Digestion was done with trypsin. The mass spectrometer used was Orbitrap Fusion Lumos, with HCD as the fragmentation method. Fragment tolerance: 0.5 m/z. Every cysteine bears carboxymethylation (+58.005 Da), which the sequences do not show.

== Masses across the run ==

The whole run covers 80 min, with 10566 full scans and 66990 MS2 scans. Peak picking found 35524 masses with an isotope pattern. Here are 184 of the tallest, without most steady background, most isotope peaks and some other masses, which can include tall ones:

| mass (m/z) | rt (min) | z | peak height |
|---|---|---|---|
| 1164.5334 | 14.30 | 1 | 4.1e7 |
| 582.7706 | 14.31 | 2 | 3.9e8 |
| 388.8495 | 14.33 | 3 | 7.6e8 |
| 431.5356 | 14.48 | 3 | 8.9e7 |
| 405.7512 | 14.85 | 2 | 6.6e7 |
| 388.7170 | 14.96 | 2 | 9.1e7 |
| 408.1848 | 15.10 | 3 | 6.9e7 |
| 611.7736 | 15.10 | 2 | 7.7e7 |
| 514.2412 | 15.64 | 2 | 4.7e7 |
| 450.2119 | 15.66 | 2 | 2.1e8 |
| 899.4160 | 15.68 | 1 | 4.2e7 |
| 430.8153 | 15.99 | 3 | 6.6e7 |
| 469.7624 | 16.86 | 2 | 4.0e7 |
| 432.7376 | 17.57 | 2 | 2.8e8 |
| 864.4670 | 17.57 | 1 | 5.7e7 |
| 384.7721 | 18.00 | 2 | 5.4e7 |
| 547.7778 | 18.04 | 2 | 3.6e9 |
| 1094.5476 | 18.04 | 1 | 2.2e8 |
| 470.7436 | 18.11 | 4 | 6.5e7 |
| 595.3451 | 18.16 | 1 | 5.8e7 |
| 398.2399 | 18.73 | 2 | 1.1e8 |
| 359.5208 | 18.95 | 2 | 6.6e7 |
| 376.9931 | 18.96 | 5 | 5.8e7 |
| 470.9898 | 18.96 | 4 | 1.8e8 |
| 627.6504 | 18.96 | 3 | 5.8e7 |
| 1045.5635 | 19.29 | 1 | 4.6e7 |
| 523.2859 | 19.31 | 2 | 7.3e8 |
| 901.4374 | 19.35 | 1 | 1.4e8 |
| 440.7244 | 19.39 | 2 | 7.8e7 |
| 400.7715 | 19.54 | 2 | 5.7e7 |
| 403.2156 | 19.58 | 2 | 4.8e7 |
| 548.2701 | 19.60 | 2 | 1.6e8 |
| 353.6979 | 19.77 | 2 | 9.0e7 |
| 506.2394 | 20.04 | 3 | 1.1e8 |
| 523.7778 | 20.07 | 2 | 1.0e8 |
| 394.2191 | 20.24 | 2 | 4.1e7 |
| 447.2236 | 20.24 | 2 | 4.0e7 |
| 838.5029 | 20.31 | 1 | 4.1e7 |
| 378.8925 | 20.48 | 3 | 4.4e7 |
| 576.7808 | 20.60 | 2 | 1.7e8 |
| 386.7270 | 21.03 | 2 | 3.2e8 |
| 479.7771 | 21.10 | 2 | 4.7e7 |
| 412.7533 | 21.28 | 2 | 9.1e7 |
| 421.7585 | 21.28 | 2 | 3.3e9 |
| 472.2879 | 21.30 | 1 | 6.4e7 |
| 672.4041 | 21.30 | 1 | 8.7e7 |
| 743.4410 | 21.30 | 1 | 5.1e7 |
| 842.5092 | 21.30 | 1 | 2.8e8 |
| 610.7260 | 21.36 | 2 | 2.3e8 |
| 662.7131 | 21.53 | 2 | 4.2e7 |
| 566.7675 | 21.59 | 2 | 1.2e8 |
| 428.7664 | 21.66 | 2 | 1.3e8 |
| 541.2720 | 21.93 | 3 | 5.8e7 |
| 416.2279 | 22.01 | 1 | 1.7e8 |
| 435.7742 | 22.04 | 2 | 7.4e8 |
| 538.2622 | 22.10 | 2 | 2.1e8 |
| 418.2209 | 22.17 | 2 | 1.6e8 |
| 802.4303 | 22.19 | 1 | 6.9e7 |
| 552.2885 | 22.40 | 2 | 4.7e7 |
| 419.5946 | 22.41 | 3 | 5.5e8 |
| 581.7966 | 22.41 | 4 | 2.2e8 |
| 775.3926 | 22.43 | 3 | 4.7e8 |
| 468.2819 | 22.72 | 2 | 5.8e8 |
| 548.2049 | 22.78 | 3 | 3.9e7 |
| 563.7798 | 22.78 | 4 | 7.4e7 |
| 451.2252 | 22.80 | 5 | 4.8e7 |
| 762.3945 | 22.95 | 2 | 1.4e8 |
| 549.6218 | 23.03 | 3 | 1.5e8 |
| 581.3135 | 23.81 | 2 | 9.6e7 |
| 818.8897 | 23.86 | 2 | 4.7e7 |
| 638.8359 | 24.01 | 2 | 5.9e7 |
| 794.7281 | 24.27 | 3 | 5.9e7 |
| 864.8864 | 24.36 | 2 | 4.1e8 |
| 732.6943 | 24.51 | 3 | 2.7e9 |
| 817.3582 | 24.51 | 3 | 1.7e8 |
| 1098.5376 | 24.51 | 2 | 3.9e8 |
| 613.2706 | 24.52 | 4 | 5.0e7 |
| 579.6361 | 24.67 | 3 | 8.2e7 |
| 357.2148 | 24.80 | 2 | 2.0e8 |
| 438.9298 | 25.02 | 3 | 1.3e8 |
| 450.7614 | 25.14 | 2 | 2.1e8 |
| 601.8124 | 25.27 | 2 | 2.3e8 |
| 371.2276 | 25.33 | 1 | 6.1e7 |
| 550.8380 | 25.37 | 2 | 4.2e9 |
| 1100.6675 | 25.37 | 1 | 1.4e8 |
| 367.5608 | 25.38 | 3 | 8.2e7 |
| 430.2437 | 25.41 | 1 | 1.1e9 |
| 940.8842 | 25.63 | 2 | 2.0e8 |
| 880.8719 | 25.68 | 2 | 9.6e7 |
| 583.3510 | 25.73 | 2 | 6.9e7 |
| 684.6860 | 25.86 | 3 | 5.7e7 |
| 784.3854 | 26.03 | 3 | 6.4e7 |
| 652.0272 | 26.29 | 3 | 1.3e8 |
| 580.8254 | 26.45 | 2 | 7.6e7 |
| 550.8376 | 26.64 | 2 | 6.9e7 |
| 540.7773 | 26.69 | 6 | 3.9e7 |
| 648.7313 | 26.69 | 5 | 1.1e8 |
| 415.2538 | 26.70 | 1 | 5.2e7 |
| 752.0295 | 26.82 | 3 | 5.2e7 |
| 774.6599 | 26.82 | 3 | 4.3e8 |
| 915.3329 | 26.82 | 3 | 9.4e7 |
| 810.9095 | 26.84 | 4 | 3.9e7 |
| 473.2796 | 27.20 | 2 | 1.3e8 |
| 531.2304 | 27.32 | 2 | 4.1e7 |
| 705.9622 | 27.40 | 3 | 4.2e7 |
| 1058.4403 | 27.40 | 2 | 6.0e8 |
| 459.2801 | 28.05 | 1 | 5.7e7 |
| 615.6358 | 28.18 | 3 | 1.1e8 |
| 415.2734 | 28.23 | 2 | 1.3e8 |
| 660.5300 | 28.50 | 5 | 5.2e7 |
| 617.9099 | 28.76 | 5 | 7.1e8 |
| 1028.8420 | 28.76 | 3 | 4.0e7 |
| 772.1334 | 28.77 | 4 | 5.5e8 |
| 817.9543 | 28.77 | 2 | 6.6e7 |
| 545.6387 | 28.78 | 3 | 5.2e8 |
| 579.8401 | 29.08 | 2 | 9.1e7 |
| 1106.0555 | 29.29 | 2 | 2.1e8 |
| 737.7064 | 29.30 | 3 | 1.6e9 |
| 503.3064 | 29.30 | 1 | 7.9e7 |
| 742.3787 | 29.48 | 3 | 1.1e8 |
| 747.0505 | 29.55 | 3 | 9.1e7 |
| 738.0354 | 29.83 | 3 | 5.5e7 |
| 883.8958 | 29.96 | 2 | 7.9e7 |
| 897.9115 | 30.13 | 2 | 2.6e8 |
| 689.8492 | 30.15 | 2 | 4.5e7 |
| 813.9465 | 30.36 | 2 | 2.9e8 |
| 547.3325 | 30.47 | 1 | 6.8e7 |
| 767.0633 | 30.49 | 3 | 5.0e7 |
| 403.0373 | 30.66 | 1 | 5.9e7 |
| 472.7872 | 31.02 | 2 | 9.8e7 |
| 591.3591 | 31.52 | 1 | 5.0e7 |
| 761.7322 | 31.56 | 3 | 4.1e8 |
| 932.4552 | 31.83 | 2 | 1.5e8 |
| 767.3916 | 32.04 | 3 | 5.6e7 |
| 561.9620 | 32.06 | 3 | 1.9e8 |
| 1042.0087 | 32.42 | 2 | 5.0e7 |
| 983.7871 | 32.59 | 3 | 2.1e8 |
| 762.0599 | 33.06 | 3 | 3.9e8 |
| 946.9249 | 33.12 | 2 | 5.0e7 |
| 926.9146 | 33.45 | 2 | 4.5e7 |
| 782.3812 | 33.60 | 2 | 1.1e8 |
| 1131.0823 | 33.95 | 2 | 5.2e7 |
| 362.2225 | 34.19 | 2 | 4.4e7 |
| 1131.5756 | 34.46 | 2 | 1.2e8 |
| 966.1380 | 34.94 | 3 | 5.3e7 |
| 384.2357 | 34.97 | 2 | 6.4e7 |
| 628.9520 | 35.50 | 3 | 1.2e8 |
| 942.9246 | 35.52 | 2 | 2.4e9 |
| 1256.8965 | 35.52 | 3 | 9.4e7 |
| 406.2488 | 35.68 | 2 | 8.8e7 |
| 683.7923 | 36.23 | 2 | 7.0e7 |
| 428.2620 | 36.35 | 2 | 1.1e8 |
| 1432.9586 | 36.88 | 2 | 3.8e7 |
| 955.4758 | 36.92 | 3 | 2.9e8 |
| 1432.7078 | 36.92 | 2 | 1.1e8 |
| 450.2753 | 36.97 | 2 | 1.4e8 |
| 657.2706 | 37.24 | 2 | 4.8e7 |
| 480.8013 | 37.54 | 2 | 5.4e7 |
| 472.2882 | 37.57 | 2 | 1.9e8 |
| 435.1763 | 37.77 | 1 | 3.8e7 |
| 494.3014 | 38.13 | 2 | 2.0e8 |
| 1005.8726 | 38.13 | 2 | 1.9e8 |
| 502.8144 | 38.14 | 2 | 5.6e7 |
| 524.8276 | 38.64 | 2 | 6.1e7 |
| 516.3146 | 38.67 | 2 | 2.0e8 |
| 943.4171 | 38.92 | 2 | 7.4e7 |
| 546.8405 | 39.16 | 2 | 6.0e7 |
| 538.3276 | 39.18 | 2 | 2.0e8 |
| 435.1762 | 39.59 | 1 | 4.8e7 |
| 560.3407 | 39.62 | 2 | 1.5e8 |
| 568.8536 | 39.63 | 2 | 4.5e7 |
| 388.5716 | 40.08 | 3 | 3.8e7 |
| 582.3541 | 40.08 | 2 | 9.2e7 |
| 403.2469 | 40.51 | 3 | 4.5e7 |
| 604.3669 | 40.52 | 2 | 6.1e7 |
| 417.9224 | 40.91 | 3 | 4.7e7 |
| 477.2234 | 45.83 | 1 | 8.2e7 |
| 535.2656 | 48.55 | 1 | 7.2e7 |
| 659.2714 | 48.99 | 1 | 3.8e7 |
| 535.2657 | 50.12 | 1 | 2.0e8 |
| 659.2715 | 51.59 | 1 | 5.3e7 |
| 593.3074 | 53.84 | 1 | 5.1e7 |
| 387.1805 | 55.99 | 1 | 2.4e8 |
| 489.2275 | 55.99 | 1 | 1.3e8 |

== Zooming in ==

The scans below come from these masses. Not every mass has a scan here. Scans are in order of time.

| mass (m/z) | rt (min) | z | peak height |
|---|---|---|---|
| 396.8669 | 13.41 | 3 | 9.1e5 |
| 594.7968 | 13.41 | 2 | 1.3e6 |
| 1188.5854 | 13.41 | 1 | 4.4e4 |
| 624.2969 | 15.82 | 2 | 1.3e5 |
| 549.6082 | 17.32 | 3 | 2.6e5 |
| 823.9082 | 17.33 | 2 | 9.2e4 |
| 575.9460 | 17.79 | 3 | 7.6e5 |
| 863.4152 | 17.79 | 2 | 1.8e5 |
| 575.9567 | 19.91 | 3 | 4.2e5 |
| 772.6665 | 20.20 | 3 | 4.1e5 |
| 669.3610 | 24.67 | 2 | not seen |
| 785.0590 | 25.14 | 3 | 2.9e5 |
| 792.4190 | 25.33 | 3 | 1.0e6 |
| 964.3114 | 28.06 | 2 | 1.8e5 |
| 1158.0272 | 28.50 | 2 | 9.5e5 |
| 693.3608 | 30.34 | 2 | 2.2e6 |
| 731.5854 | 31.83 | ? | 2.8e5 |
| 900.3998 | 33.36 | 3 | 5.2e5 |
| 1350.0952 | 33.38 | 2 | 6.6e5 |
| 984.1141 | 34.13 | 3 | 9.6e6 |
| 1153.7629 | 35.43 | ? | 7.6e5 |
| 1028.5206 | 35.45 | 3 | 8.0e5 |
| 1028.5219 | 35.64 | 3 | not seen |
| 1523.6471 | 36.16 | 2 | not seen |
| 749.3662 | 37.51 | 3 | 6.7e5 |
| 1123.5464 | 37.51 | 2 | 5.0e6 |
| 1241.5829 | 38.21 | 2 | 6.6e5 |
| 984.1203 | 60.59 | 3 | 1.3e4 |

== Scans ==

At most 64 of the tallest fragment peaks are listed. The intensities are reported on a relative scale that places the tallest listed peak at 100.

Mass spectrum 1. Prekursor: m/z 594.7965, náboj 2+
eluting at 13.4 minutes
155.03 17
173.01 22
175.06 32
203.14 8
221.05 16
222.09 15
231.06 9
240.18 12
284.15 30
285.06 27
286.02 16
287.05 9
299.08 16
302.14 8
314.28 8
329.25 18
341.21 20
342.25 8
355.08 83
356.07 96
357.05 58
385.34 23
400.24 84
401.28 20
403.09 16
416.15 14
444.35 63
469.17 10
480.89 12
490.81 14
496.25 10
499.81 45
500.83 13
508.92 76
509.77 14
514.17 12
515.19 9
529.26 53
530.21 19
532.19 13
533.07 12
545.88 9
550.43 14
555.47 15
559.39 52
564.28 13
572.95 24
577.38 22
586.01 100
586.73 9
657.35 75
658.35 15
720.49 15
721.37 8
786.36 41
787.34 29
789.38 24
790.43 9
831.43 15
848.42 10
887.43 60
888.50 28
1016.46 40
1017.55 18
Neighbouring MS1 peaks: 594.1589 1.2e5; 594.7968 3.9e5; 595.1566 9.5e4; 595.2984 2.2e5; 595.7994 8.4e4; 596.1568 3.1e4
Ion assignments:
* 175.06 = y1
* 400.24 = y3
* 529.26 = y4
* 657.35 = y5
* 329.25 = y5^2
* 786.36 = y6
* 887.43 = y7
* 444.35 = y7^2
* 1016.46 = y8
* 508.92 = y8^2
* 559.39 = y9^2
* 173.01 = b2
* 302.14 = b3
* 403.09 = b4
* 532.19 = b5
* 789.38 = b7
* 155.03 = b2-18
* 284.15 = b3-18
* 514.17 = b5-18
* 586.01 = precursor-18^2
* 401.28 = y3 iso1
* 530.21 = y4 iso1
* 658.35 = y5 iso1
* 790.43 = b7 iso1
* 888.50 = y7 iso1
* 1017.55 = y8 iso1
Likeliest peptide: ATETEKEPQR, probability 99%

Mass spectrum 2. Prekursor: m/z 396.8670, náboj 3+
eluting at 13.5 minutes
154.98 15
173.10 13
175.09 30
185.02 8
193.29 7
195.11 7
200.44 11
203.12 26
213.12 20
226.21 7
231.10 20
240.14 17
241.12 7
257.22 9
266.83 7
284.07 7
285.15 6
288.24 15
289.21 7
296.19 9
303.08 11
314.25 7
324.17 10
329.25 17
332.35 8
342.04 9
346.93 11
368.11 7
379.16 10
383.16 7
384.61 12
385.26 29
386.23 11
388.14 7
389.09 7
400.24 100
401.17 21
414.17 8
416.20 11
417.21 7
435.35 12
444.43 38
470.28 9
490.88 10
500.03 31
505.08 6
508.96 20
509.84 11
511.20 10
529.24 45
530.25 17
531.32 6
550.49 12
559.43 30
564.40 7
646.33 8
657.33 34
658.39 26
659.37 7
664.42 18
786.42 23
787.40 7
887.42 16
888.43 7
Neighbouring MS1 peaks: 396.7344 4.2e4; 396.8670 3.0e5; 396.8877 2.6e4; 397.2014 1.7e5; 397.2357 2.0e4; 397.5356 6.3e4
The same neutral mass as scan 1, in a different charge state and at about the same time. Shared peaks include scan 1's y4, y5, y5^2, y6, y7, y7^2, y8^2 and y9^2.
Ion assignments:
* 175.09 = y1
* 303.08 = y2
* 400.24 = y3
* 529.24 = y4
* 657.33 = y5
* 329.25 = y5^2
* 786.42 = y6
* 887.42 = y7
* 444.43 = y7^2
* 508.96 = y8^2
* 559.43 = y9^2
* 173.10 = b2
* 266.83 = b5^2
* 383.16 = y3-17
* 511.20 = y4-18
* 154.98 = b2-18
* 284.07 = b3-18
* 401.17 = y3 iso1
* 530.25 = y4 iso1
* 787.40 = y6 iso1
* 888.43 = y7 iso1
Likeliest peptide: ATETEKEPQR, probability 99%

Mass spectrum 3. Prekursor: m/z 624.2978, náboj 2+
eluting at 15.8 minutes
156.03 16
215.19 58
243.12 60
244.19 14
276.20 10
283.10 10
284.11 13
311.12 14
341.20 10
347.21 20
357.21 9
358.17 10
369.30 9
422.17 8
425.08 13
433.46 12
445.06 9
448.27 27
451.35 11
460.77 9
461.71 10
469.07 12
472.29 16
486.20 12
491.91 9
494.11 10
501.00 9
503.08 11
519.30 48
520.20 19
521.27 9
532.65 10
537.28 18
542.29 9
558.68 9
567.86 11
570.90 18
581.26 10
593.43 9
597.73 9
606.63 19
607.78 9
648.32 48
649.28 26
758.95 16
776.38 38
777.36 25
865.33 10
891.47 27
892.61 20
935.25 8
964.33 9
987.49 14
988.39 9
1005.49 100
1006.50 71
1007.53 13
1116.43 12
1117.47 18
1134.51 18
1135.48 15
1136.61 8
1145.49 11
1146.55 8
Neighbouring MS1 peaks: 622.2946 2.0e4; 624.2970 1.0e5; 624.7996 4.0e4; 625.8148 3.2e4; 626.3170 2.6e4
Ion assignments:
* 276.20 = y2
* 347.21 = y3
* 448.27 = y4
* 519.30 = y5
* 648.32 = y6
* 776.38 = y7
* 891.47 = y8
* 1005.49 = y9
* 1134.51 = y10
* 567.86 = y10^2
* 243.12 = b2
* 357.21 = b3
* 472.29 = b4
* 987.49 = y9-18
* 1117.47 = y10-17
* 215.19 = a2
* 520.20 = y5 iso1
* 649.28 = y6 iso1
* 777.36 = y7 iso1
* 988.39 = y9-18 iso1
* 1006.50 = y9 iso1
* 1135.48 = y10 iso1
Likeliest peptide: IENDQEATATR, probability 99%

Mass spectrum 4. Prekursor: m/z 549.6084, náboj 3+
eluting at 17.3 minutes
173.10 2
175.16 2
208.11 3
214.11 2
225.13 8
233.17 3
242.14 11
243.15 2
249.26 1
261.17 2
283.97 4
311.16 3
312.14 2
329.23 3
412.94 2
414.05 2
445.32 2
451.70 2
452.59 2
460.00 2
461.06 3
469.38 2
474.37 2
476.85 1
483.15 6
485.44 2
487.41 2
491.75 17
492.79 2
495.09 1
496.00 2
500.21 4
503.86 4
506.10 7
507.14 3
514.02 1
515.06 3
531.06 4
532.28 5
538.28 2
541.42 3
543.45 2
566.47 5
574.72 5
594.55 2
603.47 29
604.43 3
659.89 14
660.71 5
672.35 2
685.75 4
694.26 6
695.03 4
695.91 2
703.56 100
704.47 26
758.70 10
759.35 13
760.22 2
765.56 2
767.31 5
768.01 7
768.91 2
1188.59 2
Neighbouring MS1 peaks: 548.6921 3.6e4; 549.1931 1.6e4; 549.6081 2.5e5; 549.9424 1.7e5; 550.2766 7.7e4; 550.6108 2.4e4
Ion assignments:
* 445.32 = y3
* 460.00 = y7^2
* 603.47 = y10^2
* 659.89 = y11^2
* 242.14 = b2
* 329.23 = b3
* 758.70 = y13-18^2
* 759.35 = y13-17^2
* 225.13 = b2-17
* 703.56 = y5 or y12^2
Likeliest peptide: LQSIGTENTEENRR, probability 98%

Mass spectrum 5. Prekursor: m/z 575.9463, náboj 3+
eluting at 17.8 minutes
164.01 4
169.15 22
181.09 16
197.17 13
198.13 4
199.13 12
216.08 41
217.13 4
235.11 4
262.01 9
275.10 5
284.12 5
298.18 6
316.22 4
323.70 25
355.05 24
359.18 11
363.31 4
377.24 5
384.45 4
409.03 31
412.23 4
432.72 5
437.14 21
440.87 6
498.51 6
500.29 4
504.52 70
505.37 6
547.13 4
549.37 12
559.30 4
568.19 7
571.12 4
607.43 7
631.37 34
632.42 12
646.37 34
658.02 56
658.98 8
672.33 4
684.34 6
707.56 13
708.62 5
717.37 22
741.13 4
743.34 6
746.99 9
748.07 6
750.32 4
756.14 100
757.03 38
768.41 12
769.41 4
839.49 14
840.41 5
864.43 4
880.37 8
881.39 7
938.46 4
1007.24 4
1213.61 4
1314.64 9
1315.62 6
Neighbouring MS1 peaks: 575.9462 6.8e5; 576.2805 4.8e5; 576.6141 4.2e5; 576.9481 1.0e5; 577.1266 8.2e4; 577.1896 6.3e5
Ion assignments:
* 631.37 = y6
* 316.22 = y6^2
* 768.41 = y7
* 839.49 = y8
* 938.46 = y9
* 1213.61 = y11
* 607.43 = y11^2
* 1314.64 = y12
* 658.02 = y12^2
* 707.56 = y13^2
* 756.14 = y14^2
* 504.52 = y14^3
* 216.08 = b2
* 412.23 = b4
* 750.32 = y7-18
* 746.99 = y14-18^2
* 199.13 = b2-17
* 769.41 = y7 iso1
* 840.41 = y8 iso1
* 1315.62 = y12 iso1
Likeliest peptide: SQPVTCNVAHPATNTK, probability 99%

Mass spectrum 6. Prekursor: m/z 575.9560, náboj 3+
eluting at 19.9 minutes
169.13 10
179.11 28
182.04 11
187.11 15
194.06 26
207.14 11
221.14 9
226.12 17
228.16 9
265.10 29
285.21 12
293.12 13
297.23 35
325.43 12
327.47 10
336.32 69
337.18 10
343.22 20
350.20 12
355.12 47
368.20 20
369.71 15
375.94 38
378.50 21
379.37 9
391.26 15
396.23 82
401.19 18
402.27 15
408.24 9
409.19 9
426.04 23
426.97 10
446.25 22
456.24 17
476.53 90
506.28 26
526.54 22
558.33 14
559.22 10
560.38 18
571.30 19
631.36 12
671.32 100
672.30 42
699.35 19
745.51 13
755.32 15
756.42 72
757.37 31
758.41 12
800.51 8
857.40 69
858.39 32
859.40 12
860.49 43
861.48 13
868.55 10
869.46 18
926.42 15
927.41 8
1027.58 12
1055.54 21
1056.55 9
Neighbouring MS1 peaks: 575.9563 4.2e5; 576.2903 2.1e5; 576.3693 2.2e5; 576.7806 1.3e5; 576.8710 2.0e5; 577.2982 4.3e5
Ion assignments:
* 446.25 = y4
* 671.32 = y6
* 336.32 = y6^2
* 800.51 = y7
* 857.40 = y8
* 1027.58 = y10
* 228.16 = b2
* 343.22 = b3
* 456.24 = b4
* 571.30 = b5
* 699.35 = b6
* 350.20 = b6^2
* 756.42 = b7
* 869.46 = b8
* 926.42 = b9
* 1055.54 = b10
* 672.30 = y6 iso1
* 757.37 = b7 iso1
* 858.39 = y8 iso1
* 927.41 = b9 iso1
* 1056.55 = b10 iso1
Likeliest peptide: RADLN(deam)QGIGEPQSPSR, probability 85%; else RADLNQ(deam)GIGEPQSPSR, probability 15%
The fragments leave the site open.

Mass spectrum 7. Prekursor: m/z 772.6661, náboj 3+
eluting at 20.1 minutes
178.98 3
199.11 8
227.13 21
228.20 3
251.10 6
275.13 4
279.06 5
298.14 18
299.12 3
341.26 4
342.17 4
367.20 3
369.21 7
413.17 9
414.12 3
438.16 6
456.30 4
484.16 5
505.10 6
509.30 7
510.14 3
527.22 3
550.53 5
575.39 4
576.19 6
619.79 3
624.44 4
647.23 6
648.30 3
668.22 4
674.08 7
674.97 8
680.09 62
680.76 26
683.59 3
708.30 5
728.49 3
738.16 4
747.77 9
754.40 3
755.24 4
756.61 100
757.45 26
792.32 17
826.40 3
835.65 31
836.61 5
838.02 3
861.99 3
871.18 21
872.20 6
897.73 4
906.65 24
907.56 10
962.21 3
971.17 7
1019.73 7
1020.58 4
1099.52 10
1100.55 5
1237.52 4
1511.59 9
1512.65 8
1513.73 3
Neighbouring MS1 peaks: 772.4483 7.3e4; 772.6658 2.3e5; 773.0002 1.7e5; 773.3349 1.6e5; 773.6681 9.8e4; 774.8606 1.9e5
Ion assignments:
* 275.13 = y2
* 575.39 = y6
* 1099.52 = y10
* 1511.59 = y15
* 756.61 = y15^2
* 792.32 = y16^2
* 835.65 = y17^2
* 971.17 = y20^2
* 1019.73 = y21^2
* 680.09 = y21^3
* 279.06 = b2
* 505.10 = b4
* 576.19 = b5
* 647.23 = b6
* 738.16 = b15^2
* 251.10 = a2
* 747.77 = y15-17^2 or y15-18^2
* 871.18 = y18^2 or b17^2
* 906.65 = y19^2 or b18^2
* 648.30 = b6 iso1
* 1100.55 = y10 iso1
* 1512.65 = y15 iso1
Likeliest peptide: YDPEAASAPGSGNPCHEASAAQK, probability 99%

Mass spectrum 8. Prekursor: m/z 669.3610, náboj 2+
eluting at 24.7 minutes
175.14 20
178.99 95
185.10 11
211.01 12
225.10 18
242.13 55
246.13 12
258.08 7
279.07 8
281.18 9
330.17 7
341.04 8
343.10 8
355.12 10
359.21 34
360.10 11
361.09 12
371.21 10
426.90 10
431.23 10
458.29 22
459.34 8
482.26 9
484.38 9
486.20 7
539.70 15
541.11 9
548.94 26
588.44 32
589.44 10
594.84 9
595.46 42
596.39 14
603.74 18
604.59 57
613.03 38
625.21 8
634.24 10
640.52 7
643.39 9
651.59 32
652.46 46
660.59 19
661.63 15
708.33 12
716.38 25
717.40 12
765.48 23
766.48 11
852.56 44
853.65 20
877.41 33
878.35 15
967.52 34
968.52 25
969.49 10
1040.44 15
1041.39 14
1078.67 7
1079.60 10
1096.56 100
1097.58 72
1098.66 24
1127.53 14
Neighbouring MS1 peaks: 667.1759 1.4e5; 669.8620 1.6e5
Ion assignments:
* 175.14 = y1
* 246.13 = y2
* 359.21 = y3
* 458.29 = y4
* 595.46 = y5
* 708.33 = y6
* 765.48 = y7
* 852.56 = y8
* 426.90 = y8^2
* 967.52 = y9
* 484.38 = y9^2
* 1096.56 = y10
* 548.94 = y10^2
* 613.03 = y11^2
* 242.13 = b2
* 371.21 = b3
* 486.20 = b4
* 1078.67 = y10-18
* 225.10 = b2-17
* 343.10 = a3
* 660.59 = precursor-18^2
* 360.10 = y3 iso1
* 459.34 = y4 iso1
* 596.39 = y5 iso1
* 766.48 = y7 iso1
* 853.65 = y8 iso1
* 968.52 = y9 iso1
* 1097.58 = y10 iso1
Likeliest peptide: LQEDSGLHVLAR, probability 99%

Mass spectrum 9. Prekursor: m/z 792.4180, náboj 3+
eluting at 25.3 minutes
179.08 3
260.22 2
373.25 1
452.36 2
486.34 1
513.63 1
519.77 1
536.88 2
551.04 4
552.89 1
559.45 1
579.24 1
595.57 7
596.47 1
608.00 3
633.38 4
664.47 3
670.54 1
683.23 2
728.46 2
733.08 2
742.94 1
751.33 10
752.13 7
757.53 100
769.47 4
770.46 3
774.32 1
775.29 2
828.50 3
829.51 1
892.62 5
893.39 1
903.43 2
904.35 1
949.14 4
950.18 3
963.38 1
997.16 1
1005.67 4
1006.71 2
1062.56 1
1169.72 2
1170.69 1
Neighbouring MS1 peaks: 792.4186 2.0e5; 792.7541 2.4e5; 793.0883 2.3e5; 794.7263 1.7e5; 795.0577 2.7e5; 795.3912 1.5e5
Ion assignments: no assignments
Likeliest peptide: unknown

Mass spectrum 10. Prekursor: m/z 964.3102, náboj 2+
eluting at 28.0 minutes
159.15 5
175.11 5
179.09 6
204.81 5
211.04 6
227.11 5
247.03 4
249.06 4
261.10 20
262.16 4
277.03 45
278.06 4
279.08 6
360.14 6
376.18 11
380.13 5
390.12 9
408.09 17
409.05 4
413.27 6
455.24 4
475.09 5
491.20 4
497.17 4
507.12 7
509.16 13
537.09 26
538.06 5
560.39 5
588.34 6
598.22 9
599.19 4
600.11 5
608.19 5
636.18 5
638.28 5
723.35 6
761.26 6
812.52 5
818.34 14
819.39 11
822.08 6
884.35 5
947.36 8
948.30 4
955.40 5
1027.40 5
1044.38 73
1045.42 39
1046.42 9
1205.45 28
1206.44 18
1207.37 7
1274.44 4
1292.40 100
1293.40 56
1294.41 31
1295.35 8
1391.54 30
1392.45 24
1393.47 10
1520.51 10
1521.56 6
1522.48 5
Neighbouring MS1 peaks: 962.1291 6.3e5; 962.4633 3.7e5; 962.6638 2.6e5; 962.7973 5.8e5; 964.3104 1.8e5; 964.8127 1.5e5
Ion assignments:
* 175.11 = y1
* 497.17 = y3
* 598.22 = y4
* 761.26 = y5
* 818.34 = y6
* 947.36 = y7
* 1044.38 = y8
* 1205.45 = y9
* 1292.40 = y10
* 1391.54 = y11
* 1520.51 = y12
* 277.03 = b2
* 408.09 = b3
* 537.09 = b4
* 636.18 = b5
* 723.35 = b6
* 1027.40 = y8-17
* 1274.44 = y10-18
* 390.12 = b3-18
* 249.06 = a2
* 380.13 = a3
* 509.16 = a4
* 608.19 = a5
* 955.40 = precursor-18^2
* 409.05 = b3 iso1
* 538.06 = b4 iso1
* 599.19 = y4 iso1
* 948.30 = y7 iso1
* 1045.42 = y8 iso1
* 1206.44 = y9 iso1
* 1293.40 = y10 iso1
* 1392.45 = y11 iso1
* 1521.56 = y12 iso1
Likeliest peptide: CDMEVSCPEGYTCCR, probability 99%

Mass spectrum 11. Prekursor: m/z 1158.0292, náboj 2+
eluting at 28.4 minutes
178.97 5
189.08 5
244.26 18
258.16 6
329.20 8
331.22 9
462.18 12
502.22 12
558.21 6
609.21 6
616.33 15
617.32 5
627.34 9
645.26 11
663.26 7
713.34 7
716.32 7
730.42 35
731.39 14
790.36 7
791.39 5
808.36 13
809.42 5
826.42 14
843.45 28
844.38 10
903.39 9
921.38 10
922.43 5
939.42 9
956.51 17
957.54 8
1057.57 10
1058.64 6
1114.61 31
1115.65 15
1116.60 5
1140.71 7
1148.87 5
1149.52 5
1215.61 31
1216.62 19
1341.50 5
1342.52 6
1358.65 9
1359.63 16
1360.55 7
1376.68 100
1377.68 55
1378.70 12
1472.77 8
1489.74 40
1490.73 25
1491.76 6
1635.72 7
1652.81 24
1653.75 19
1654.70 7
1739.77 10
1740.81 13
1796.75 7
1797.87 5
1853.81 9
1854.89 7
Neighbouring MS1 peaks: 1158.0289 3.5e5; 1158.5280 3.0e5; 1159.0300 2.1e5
Ion assignments:
* 244.26 = y2
* 331.22 = y3
* 502.22 = y5
* 616.33 = y6
* 730.42 = y7
* 843.45 = y8
* 956.51 = y9
* 1057.57 = y10
* 1114.61 = y11
* 1215.61 = y12
* 1376.68 = y13
* 1489.74 = y14
* 1652.81 = y15
* 1739.77 = y16
* 189.08 = b2
* 462.18 = b5
* 663.26 = b8
* 939.42 = b10
* 713.34 = y7-17
* 1358.65 = y13-18
* 1635.72 = y15-17
* 258.16 = b3-18
* 329.20 = b4-18
* 558.21 = b7-18
* 645.26 = b8-18
* 808.36 = b9-18
* 921.38 = b10-18
* 1341.50 = b14-18
* 1342.52 = b14-17
* 1796.75 = b18-17
* 826.42 = b9 or y8-17
* 1359.63 = b14 or y13-17
* 1472.77 = y14-17 or b15
* 1853.81 = y18 or b19-17
* 617.32 = y6 iso1
* 731.39 = y7 iso1
* 809.42 = b9-18 iso1
* 844.38 = y8 iso1
* 957.54 = y9 iso1
* 1058.64 = y10 iso1
* 1115.65 = y11 iso1
* 1216.62 = y12 iso1
* 1377.68 = y13 iso1
* 1490.73 = y14 iso1
* 1653.75 = y15 iso1
* 1740.81 = y16 iso1
* 1797.87 = b18-17 iso1
Likeliest peptide: TSSADGGSYICTGTLLNNGNSPK, probability 99%

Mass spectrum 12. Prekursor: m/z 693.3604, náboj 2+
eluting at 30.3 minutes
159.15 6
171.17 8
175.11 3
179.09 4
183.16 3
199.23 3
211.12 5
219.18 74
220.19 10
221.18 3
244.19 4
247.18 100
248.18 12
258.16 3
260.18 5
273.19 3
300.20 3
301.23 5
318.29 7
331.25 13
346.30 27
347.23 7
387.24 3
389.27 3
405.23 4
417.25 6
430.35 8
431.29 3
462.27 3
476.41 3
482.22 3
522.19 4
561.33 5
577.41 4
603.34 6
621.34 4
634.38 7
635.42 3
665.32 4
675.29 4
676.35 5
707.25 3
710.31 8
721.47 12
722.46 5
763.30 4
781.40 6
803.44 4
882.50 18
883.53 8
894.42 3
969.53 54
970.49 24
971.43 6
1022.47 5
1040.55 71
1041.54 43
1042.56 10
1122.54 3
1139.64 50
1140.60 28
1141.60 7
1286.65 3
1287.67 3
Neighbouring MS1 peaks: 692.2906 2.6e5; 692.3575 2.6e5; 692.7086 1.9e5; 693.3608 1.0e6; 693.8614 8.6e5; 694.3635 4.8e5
Ion assignments:
* 260.18 = y2
* 331.25 = y3
* 430.35 = y4
* 577.41 = y5
* 634.38 = y6
* 721.47 = y7
* 882.50 = y8
* 969.53 = y9
* 1040.55 = y10
* 1139.64 = y11
* 1286.65 = y12
* 247.18 = b2
* 346.30 = b3
* 417.25 = b4
* 665.32 = b6
* 1022.47 = y10-18
* 1122.54 = y11-17
* 219.18 = a2
* 318.29 = a3
* 389.27 = a4
* 781.40 = a8
* 635.42 = y6 iso1
* 722.46 = y7 iso1
* 883.53 = y8 iso1
* 970.49 = y9 iso1
* 1041.54 = y10 iso1
* 1140.60 = y11 iso1
Likeliest peptide: VFVASCSGFVAIK, probability 99%

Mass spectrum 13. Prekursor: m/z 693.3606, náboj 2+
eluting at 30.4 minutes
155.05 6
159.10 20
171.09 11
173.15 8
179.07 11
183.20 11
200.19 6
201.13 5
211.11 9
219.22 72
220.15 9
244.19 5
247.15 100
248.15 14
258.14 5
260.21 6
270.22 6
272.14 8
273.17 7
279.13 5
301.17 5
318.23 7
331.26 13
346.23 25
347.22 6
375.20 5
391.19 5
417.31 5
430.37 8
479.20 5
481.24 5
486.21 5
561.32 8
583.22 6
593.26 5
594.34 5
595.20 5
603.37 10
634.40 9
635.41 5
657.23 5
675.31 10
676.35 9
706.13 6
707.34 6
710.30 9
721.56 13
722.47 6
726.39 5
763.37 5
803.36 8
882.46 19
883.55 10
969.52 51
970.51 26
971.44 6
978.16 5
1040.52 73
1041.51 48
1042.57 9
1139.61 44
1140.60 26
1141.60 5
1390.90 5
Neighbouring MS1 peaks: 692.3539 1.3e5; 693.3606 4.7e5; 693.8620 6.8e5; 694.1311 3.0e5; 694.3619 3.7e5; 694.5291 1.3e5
Same precursor as scan 12 and at about the same time. The peaks in common include that scan's y3, y4, y6, y7, y8, y9, y10 and y11.
Ion assignments:
* 260.21 = y2
* 331.26 = y3
* 430.37 = y4
* 634.40 = y6
* 721.56 = y7
* 882.46 = y8
* 969.52 = y9
* 1040.52 = y10
* 1139.61 = y11
* 247.15 = b2
* 346.23 = b3
* 417.31 = b4
* 561.32 = y11-18^2
* 486.21 = b5-18
* 219.22 = a2
* 318.23 = a3
* 635.41 = y6 iso1
* 722.47 = y7 iso1
* 883.55 = y8 iso1
* 970.51 = y9 iso1
* 1041.51 = y10 iso1
* 1140.60 = y11 iso1
Likeliest peptide: VFVASCSGFVAIK, probability 99%

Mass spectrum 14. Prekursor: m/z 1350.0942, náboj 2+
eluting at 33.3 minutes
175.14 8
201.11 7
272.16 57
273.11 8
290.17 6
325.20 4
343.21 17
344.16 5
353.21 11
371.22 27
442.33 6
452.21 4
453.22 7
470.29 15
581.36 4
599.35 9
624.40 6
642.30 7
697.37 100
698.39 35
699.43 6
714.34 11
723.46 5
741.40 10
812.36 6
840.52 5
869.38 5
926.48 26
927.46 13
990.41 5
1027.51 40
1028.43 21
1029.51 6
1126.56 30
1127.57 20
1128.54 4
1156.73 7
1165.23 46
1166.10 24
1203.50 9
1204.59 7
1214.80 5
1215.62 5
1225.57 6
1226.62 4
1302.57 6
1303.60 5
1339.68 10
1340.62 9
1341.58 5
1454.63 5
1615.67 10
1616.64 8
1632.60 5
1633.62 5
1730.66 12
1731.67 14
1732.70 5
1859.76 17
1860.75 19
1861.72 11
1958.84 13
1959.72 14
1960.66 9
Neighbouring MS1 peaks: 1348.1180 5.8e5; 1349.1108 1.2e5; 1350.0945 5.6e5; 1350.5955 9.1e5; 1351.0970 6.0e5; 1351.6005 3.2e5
Ion assignments:
* 175.14 = y1
* 290.17 = y2
* 453.22 = y3
* 697.37 = y5
* 812.36 = y6
* 869.38 = y7
* 926.48 = y8
* 1027.51 = y9
* 1126.56 = y10
* 1225.57 = y11
* 1339.68 = y12
* 1454.63 = y13
* 1615.67 = y14
* 1730.66 = y15
* 1859.76 = y16
* 1958.84 = y17
* 1165.23 = y21^2
* 1214.80 = y22^2
* 272.16 = b3
* 371.22 = b4
* 642.30 = b7
* 741.40 = b8
* 840.52 = b9
* 353.21 = b4-18
* 624.40 = b7-18
* 723.46 = b8-18
* 343.21 = a4
* 698.39 = y5 iso1
* 927.46 = y8 iso1
* 1028.43 = y9 iso1
* 1127.57 = y10 iso1
* 1226.62 = y11 iso1
* 1340.62 = y12 iso1
* 1616.64 = y14 iso1
* 1731.67 = y15 iso1
* 1860.75 = y16 iso1
* 1959.72 = y17 iso1
Likeliest peptide: AAEVPSSVVEDCDNVVTGGDPFYDR, probability 99%

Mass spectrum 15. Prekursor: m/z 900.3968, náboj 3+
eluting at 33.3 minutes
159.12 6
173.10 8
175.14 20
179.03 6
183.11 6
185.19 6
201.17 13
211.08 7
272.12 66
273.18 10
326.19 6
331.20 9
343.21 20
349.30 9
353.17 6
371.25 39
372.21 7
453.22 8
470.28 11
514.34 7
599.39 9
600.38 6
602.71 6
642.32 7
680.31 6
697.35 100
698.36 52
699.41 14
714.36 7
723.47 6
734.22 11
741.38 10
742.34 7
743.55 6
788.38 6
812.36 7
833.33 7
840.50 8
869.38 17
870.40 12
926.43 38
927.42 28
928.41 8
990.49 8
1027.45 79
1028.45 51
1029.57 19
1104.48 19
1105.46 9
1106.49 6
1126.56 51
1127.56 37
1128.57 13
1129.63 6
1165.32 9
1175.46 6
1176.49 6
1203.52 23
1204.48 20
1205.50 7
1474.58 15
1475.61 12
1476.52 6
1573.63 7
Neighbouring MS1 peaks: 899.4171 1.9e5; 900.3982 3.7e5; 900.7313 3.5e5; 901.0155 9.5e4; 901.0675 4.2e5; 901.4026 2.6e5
Same neutral mass as scan 14, in a different charge state and at about the same time. The peaks in common include scan 14's y3, y5, y6, y7, y8, y9, y10 and y21^2.
Ion assignments:
* 175.14 = y1
* 453.22 = y3
* 697.35 = y5
* 349.30 = y5^2
* 812.36 = y6
* 869.38 = y7
* 926.43 = y8
* 1027.45 = y9
* 514.34 = y9^2
* 1126.56 = y10
* 1165.32 = y21^2
* 272.12 = b3
* 371.25 = b4
* 642.32 = b7
* 741.38 = b8
* 840.50 = b9
* 1474.58 = b14
* 1573.63 = b15
* 680.31 = y5-17
* 353.17 = b4-18
* 723.47 = b8-18
* 343.21 = a4
* 372.21 = b4 iso1
* 698.36 = y5 iso1
* 870.40 = y7 iso1
* 927.42 = y8 iso1
* 1028.45 = y9 iso1
* 1127.56 = y10 iso1
* 1475.61 = b14 iso1
Likeliest peptide: AAEVPSSVVEDCDNVVTGGDPFYDR, probability 99%

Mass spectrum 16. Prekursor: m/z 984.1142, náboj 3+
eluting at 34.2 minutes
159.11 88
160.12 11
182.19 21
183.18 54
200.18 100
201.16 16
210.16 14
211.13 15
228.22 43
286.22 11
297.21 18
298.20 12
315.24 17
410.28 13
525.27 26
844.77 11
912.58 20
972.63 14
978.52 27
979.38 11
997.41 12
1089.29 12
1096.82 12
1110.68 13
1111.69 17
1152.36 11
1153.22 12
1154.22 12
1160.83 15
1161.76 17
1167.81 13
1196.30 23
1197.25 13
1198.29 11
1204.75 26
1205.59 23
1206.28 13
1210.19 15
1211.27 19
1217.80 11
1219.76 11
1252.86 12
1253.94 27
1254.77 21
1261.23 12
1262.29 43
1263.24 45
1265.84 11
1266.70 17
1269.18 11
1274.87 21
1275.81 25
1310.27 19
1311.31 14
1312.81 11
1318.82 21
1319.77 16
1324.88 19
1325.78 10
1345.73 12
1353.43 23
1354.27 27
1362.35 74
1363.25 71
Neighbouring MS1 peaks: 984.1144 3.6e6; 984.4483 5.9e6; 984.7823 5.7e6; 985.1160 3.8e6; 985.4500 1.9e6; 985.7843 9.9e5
Ion assignments:
* 1262.29 = y22^2
* 997.41 = b9
* 183.18 = b2-18
* 159.11 = Imm-W
Likeliest peptide: LSPEWGPTEAPEFPGEAVSEDEYRTR via the M+1 peak, probability 35%

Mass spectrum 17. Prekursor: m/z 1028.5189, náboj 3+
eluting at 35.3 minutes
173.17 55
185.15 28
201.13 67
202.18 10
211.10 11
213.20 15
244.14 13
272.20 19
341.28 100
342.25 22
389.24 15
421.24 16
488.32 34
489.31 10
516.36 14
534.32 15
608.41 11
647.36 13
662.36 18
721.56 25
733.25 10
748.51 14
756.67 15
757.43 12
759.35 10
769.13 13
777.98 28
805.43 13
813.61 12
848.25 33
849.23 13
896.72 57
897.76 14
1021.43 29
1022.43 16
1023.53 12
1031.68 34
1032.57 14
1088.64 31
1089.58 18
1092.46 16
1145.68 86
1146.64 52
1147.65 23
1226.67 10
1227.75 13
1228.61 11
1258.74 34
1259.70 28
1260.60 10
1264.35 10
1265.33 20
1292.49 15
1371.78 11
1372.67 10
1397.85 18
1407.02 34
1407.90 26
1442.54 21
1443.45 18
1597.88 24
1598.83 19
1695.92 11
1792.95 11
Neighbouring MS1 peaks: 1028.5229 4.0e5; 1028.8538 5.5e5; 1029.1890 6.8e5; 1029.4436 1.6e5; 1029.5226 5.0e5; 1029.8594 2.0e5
Ion assignments:
* 244.14 = y2
* 341.28 = y3
* 488.32 = y4
* 748.51 = y6
* 1031.68 = y9
* 1088.64 = y10
* 1145.68 = y11
* 1258.74 = y12
* 1371.78 = y13
* 1597.88 = y15
* 848.25 = y16^2
* 896.72 = y17^2
* 1264.35 = y23^2
* 1407.02 = y26^2
* 1442.54 = y27^2
* 201.13 = b2
* 272.20 = b3
* 185.15 = b4^2
* 805.43 = b8
* 1292.49 = b12
* 1397.85 = y26-18^2
* 173.17 = a2
* 489.31 = y4 iso1
* 1032.57 = y9 iso1
* 1089.58 = y10 iso1
* 1146.64 = y11 iso1
* 1259.70 = y12 iso1
* 1372.67 = y13 iso1
* 1598.83 = y15 iso1
Likeliest peptide: TVAPSTCSKPTCPPPELLGGPSVFIFPPK, probability 99%

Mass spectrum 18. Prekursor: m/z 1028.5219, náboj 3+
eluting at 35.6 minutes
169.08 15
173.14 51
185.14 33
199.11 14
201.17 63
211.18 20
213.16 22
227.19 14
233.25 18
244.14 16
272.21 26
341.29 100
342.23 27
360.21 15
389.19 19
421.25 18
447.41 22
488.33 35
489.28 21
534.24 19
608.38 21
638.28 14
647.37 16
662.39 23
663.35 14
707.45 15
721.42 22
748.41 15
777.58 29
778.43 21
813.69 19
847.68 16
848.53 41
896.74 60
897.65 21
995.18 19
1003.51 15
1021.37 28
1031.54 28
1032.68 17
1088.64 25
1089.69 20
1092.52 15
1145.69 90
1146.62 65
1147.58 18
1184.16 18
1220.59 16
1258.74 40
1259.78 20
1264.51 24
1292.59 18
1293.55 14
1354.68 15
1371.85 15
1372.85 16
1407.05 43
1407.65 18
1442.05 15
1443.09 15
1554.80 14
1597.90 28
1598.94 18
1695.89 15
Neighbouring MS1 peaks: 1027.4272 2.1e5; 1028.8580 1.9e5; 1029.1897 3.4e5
Same precursor as scan 17 and at about the same time. Shared peaks include that scan's y9, y10, y11, y12, y13, y15, y17^2 and y26^2.
Ion assignments:
* 244.14 = y2
* 341.29 = y3
* 488.33 = y4
* 748.41 = y6
* 1031.54 = y9
* 1088.64 = y10
* 1145.69 = y11
* 1258.74 = y12
* 1371.85 = y13
* 1597.90 = y15
* 896.74 = y17^2
* 1407.05 = y26^2
* 995.18 = y28^3
* 201.17 = b2
* 272.21 = b3
* 185.14 = b4^2
* 1292.59 = b12
* 227.19 = y2-17
* 173.14 = a2
* 1264.51 = y23^2 or a12
* 1032.68 = y9 iso1
* 1089.69 = y10 iso1
* 1146.62 = y11 iso1
* 1259.78 = y12 iso1
* 1293.55 = b12 iso1
* 1598.94 = y15 iso1
Likeliest peptide: TVAPSTCSKPTCPPPELLGGPSVFIFPPK, probability 99%

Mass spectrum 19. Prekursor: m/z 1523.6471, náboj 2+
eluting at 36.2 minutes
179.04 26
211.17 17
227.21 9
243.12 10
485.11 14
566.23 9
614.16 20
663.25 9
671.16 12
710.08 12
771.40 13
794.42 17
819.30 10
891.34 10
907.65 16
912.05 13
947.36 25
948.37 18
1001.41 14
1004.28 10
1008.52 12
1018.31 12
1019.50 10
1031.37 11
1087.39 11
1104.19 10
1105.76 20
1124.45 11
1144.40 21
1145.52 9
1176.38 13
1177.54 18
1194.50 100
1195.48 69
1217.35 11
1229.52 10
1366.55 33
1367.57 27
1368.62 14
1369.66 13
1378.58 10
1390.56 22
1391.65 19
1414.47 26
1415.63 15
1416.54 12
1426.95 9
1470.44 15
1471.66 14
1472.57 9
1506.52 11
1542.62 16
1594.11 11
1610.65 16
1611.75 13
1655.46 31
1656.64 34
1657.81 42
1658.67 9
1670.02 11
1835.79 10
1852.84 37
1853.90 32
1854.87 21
Ion assignments:
* 1194.50 = y11
* 1390.56 = y13
* 243.12 = b2
* 566.23 = b5
* 794.42 = b7
* 1008.52 = b9
* 771.40 = b13^2
* 1656.64 = b14
* 1852.84 = b16
* 1176.38 = y11-18
* 1835.79 = b16-17
* 1195.48 = y11 iso1
* 1391.65 = y13 iso1
* 1657.81 = b14 iso1
* 1853.90 = b16 iso1
Likeliest peptide: NKPPEIDITCWDADPVPEEEEGFEGGD, probability 90%

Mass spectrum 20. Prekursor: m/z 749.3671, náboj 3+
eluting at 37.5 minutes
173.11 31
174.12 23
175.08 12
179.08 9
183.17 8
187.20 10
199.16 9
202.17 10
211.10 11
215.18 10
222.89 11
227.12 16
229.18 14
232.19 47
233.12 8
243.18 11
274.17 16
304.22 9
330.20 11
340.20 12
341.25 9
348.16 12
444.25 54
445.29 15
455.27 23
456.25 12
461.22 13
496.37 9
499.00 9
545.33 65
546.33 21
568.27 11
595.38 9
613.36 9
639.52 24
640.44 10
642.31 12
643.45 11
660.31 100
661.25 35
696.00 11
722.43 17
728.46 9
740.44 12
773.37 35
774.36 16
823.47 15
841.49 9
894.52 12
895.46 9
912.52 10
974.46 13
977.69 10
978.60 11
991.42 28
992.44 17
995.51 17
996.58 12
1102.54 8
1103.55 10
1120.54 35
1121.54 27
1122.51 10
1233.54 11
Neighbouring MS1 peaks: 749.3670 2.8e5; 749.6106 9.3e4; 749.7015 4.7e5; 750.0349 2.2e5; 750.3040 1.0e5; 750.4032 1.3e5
Ion assignments:
* 232.19 = y2
* 444.25 = y4
* 222.89 = y4^2
* 545.33 = y5
* 660.31 = y6
* 773.37 = y7
* 991.42 = y8
* 496.37 = y8^2
* 1120.54 = y9
* 1233.54 = y10
* 173.11 = b2
* 274.17 = b3
* 613.36 = b6
* 841.49 = b8
* 912.52 = b9
* 215.18 = y2-17
* 330.20 = y3-17
* 642.31 = y6-18
* 974.46 = y8-17
* 1102.54 = y9-18
* 595.38 = b6-18
* 823.47 = b8-18
* 894.52 = b9-18
* 995.51 = b10-18
* 728.46 = b7 or b13-18^2
* 445.29 = y4 iso1
* 546.33 = y5 iso1
* 661.25 = y6 iso1
* 774.36 = y7 iso1
* 895.46 = b9-18 iso1
* 992.44 = y8 iso1
* 996.58 = b10-18 iso1
* 1121.54 = y9 iso1
Likeliest peptide: TATPEIDLATLEW(diox)IDTPDGR, probability 90%

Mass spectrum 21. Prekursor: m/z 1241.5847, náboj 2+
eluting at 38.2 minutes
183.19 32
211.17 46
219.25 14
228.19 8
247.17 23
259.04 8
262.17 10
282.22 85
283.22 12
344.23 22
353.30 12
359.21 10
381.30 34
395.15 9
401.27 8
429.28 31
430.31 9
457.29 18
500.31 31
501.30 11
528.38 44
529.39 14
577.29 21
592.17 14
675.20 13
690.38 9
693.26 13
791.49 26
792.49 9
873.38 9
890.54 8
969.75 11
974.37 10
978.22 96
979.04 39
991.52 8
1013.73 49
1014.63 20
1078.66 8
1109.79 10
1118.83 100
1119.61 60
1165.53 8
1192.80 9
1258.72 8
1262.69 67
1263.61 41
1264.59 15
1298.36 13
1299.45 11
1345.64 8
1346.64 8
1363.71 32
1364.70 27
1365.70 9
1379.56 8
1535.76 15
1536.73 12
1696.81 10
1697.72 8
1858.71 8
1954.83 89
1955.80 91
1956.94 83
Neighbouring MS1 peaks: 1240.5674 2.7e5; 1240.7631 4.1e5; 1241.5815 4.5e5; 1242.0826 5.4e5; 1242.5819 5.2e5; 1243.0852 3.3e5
Ion assignments:
* 359.21 = y3
* 577.29 = y5
* 690.38 = y6
* 791.49 = y7
* 890.54 = y8
* 991.52 = y9
* 1078.66 = y10
* 1165.53 = y11
* 1262.69 = y12
* 1363.71 = y13
* 1535.76 = y15
* 1696.81 = y16
* 1954.83 = y18
* 978.22 = y18^2
* 1013.73 = y19^2
* 1118.83 = y21^2
* 247.17 = b2
* 344.23 = b3
* 457.29 = b4
* 528.38 = b5
* 228.19 = y2-18
* 1345.64 = y13-18
* 219.25 = a2
* 429.28 = a4
* 500.31 = a5
* 529.39 = b5 iso1
* 792.49 = y7 iso1
* 1263.61 = y12 iso1
* 1346.64 = y13-18 iso1
* 1364.70 = y13 iso1
* 1536.73 = y15 iso1
* 1697.72 = y16 iso1
* 1955.80 = y18 iso1
Likeliest peptide: VFPLAPCCGDTPSSTVTLGCLVK, probability 99%

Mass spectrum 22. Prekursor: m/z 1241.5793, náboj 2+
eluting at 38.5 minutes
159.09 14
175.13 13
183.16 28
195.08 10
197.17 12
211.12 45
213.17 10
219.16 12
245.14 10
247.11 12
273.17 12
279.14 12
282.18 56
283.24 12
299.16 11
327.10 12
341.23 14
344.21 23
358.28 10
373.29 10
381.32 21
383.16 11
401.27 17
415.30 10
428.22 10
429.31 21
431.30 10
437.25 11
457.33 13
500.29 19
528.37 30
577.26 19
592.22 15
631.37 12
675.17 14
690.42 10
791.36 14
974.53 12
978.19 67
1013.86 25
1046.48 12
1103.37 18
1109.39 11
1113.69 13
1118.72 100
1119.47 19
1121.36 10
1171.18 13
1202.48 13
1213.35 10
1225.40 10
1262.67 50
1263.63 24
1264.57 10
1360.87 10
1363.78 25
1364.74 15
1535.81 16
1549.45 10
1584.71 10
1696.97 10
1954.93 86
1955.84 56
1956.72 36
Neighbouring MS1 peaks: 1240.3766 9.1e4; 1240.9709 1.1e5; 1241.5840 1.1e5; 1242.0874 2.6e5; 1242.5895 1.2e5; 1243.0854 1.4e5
Same precursor as scan 21 and at about the same time. Shared peaks include scan 21's y6, y7, y12, y13, y15, y18, y18^2 and y21^2.
Ion assignments:
* 577.26 = y5
* 690.42 = y6
* 791.36 = y7
* 1262.67 = y12
* 1363.78 = y13
* 1535.81 = y15
* 1954.93 = y18
* 978.19 = y18^2
* 1118.72 = y21^2
* 247.11 = b2
* 344.21 = b3
* 457.33 = b4
* 528.37 = b5
* 1119.47 = b10
* 341.23 = y3-18
* 974.53 = y9-17
* 1202.48 = b11-18
* 219.16 = a2
* 429.31 = a4
* 500.29 = a5
* 1263.63 = y12 iso1
* 1364.74 = y13 iso1
* 1955.84 = y18 iso1
Likeliest peptide: VFPLAPCCGDTPSSTVTLGCLVK, probability 99%

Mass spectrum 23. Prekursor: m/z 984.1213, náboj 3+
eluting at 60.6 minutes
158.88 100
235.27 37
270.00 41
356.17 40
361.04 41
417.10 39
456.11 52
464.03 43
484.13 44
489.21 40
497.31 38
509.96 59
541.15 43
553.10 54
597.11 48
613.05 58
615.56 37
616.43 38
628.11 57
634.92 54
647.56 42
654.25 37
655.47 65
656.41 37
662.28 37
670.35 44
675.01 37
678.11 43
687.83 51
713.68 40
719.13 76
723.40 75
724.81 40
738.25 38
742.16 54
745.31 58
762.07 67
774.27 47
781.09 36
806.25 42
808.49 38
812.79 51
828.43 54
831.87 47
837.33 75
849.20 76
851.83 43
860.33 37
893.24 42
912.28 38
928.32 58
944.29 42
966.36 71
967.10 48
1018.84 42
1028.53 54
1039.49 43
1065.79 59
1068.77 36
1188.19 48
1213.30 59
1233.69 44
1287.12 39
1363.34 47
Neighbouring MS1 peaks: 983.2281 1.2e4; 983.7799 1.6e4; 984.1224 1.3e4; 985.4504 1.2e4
Ion assignments:
* 828.43 = y14^2
* 893.24 = y15^2
* 628.11 = y16^3
* 670.35 = b6
* 158.88 = Imm-W
Likeliest peptide: LSPEWGPTEAPEFPGEAVSEDEYRTR via the M+1 peak, probability 35%

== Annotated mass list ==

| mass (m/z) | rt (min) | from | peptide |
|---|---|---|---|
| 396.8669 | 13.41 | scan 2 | ATETEKEPQR |
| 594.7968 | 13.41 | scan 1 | ATETEKEPQR |
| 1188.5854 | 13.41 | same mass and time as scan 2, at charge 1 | ATETEKEPQR |
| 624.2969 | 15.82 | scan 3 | IENDQEATATR |
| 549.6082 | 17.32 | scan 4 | LQSIGTENTEENRR |
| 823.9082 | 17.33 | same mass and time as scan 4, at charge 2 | LQSIGTENTEENRR |
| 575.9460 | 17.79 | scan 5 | SQPVTCNVAHPATNTK |
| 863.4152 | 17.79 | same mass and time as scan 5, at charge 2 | SQPVTCNVAHPATNTK |
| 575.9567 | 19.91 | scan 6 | RADLN(deam)QGIGEPQSPSR (site uncertain) |
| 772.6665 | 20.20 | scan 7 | YDPEAASAPGSGNPCHEASAAQK |
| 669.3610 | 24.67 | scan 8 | LQEDSGLHVLAR |
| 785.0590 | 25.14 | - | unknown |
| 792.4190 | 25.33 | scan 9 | unknown |
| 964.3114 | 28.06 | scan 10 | CDMEVSCPEGYTCCR |
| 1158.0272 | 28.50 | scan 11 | TSSADGGSYICTGTLLNNGNSPK |
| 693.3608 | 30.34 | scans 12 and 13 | VFVASCSGFVAIK |
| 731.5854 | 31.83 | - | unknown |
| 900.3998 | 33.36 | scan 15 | AAEVPSSVVEDCDNVVTGGDPFYDR |
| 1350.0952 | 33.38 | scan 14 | AAEVPSSVVEDCDNVVTGGDPFYDR |
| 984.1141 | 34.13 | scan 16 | LSPEWGPTEAPEFPGEAVSEDEYRTR via the M+1 peak (only a guess) |
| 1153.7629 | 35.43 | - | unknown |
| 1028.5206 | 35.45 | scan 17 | TVAPSTCSKPTCPPPELLGGPSVFIFPPK |
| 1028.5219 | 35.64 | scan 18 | TVAPSTCSKPTCPPPELLGGPSVFIFPPK |
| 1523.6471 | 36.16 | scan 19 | NKPPEIDITCWDADPVPEEEEGFEGGD |
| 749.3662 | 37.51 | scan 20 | TATPEIDLATLEW(diox)IDTPDGR |
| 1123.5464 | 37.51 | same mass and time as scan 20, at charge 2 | TATPEIDLATLEW(diox)IDTPDGR |
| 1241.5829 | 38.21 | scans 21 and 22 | VFPLAPCCGDTPSSTVTLGCLVK |
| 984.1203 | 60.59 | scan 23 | LSPEWGPTEAPEFPGEAVSEDEYRTR via the M+1 peak (only a guess) |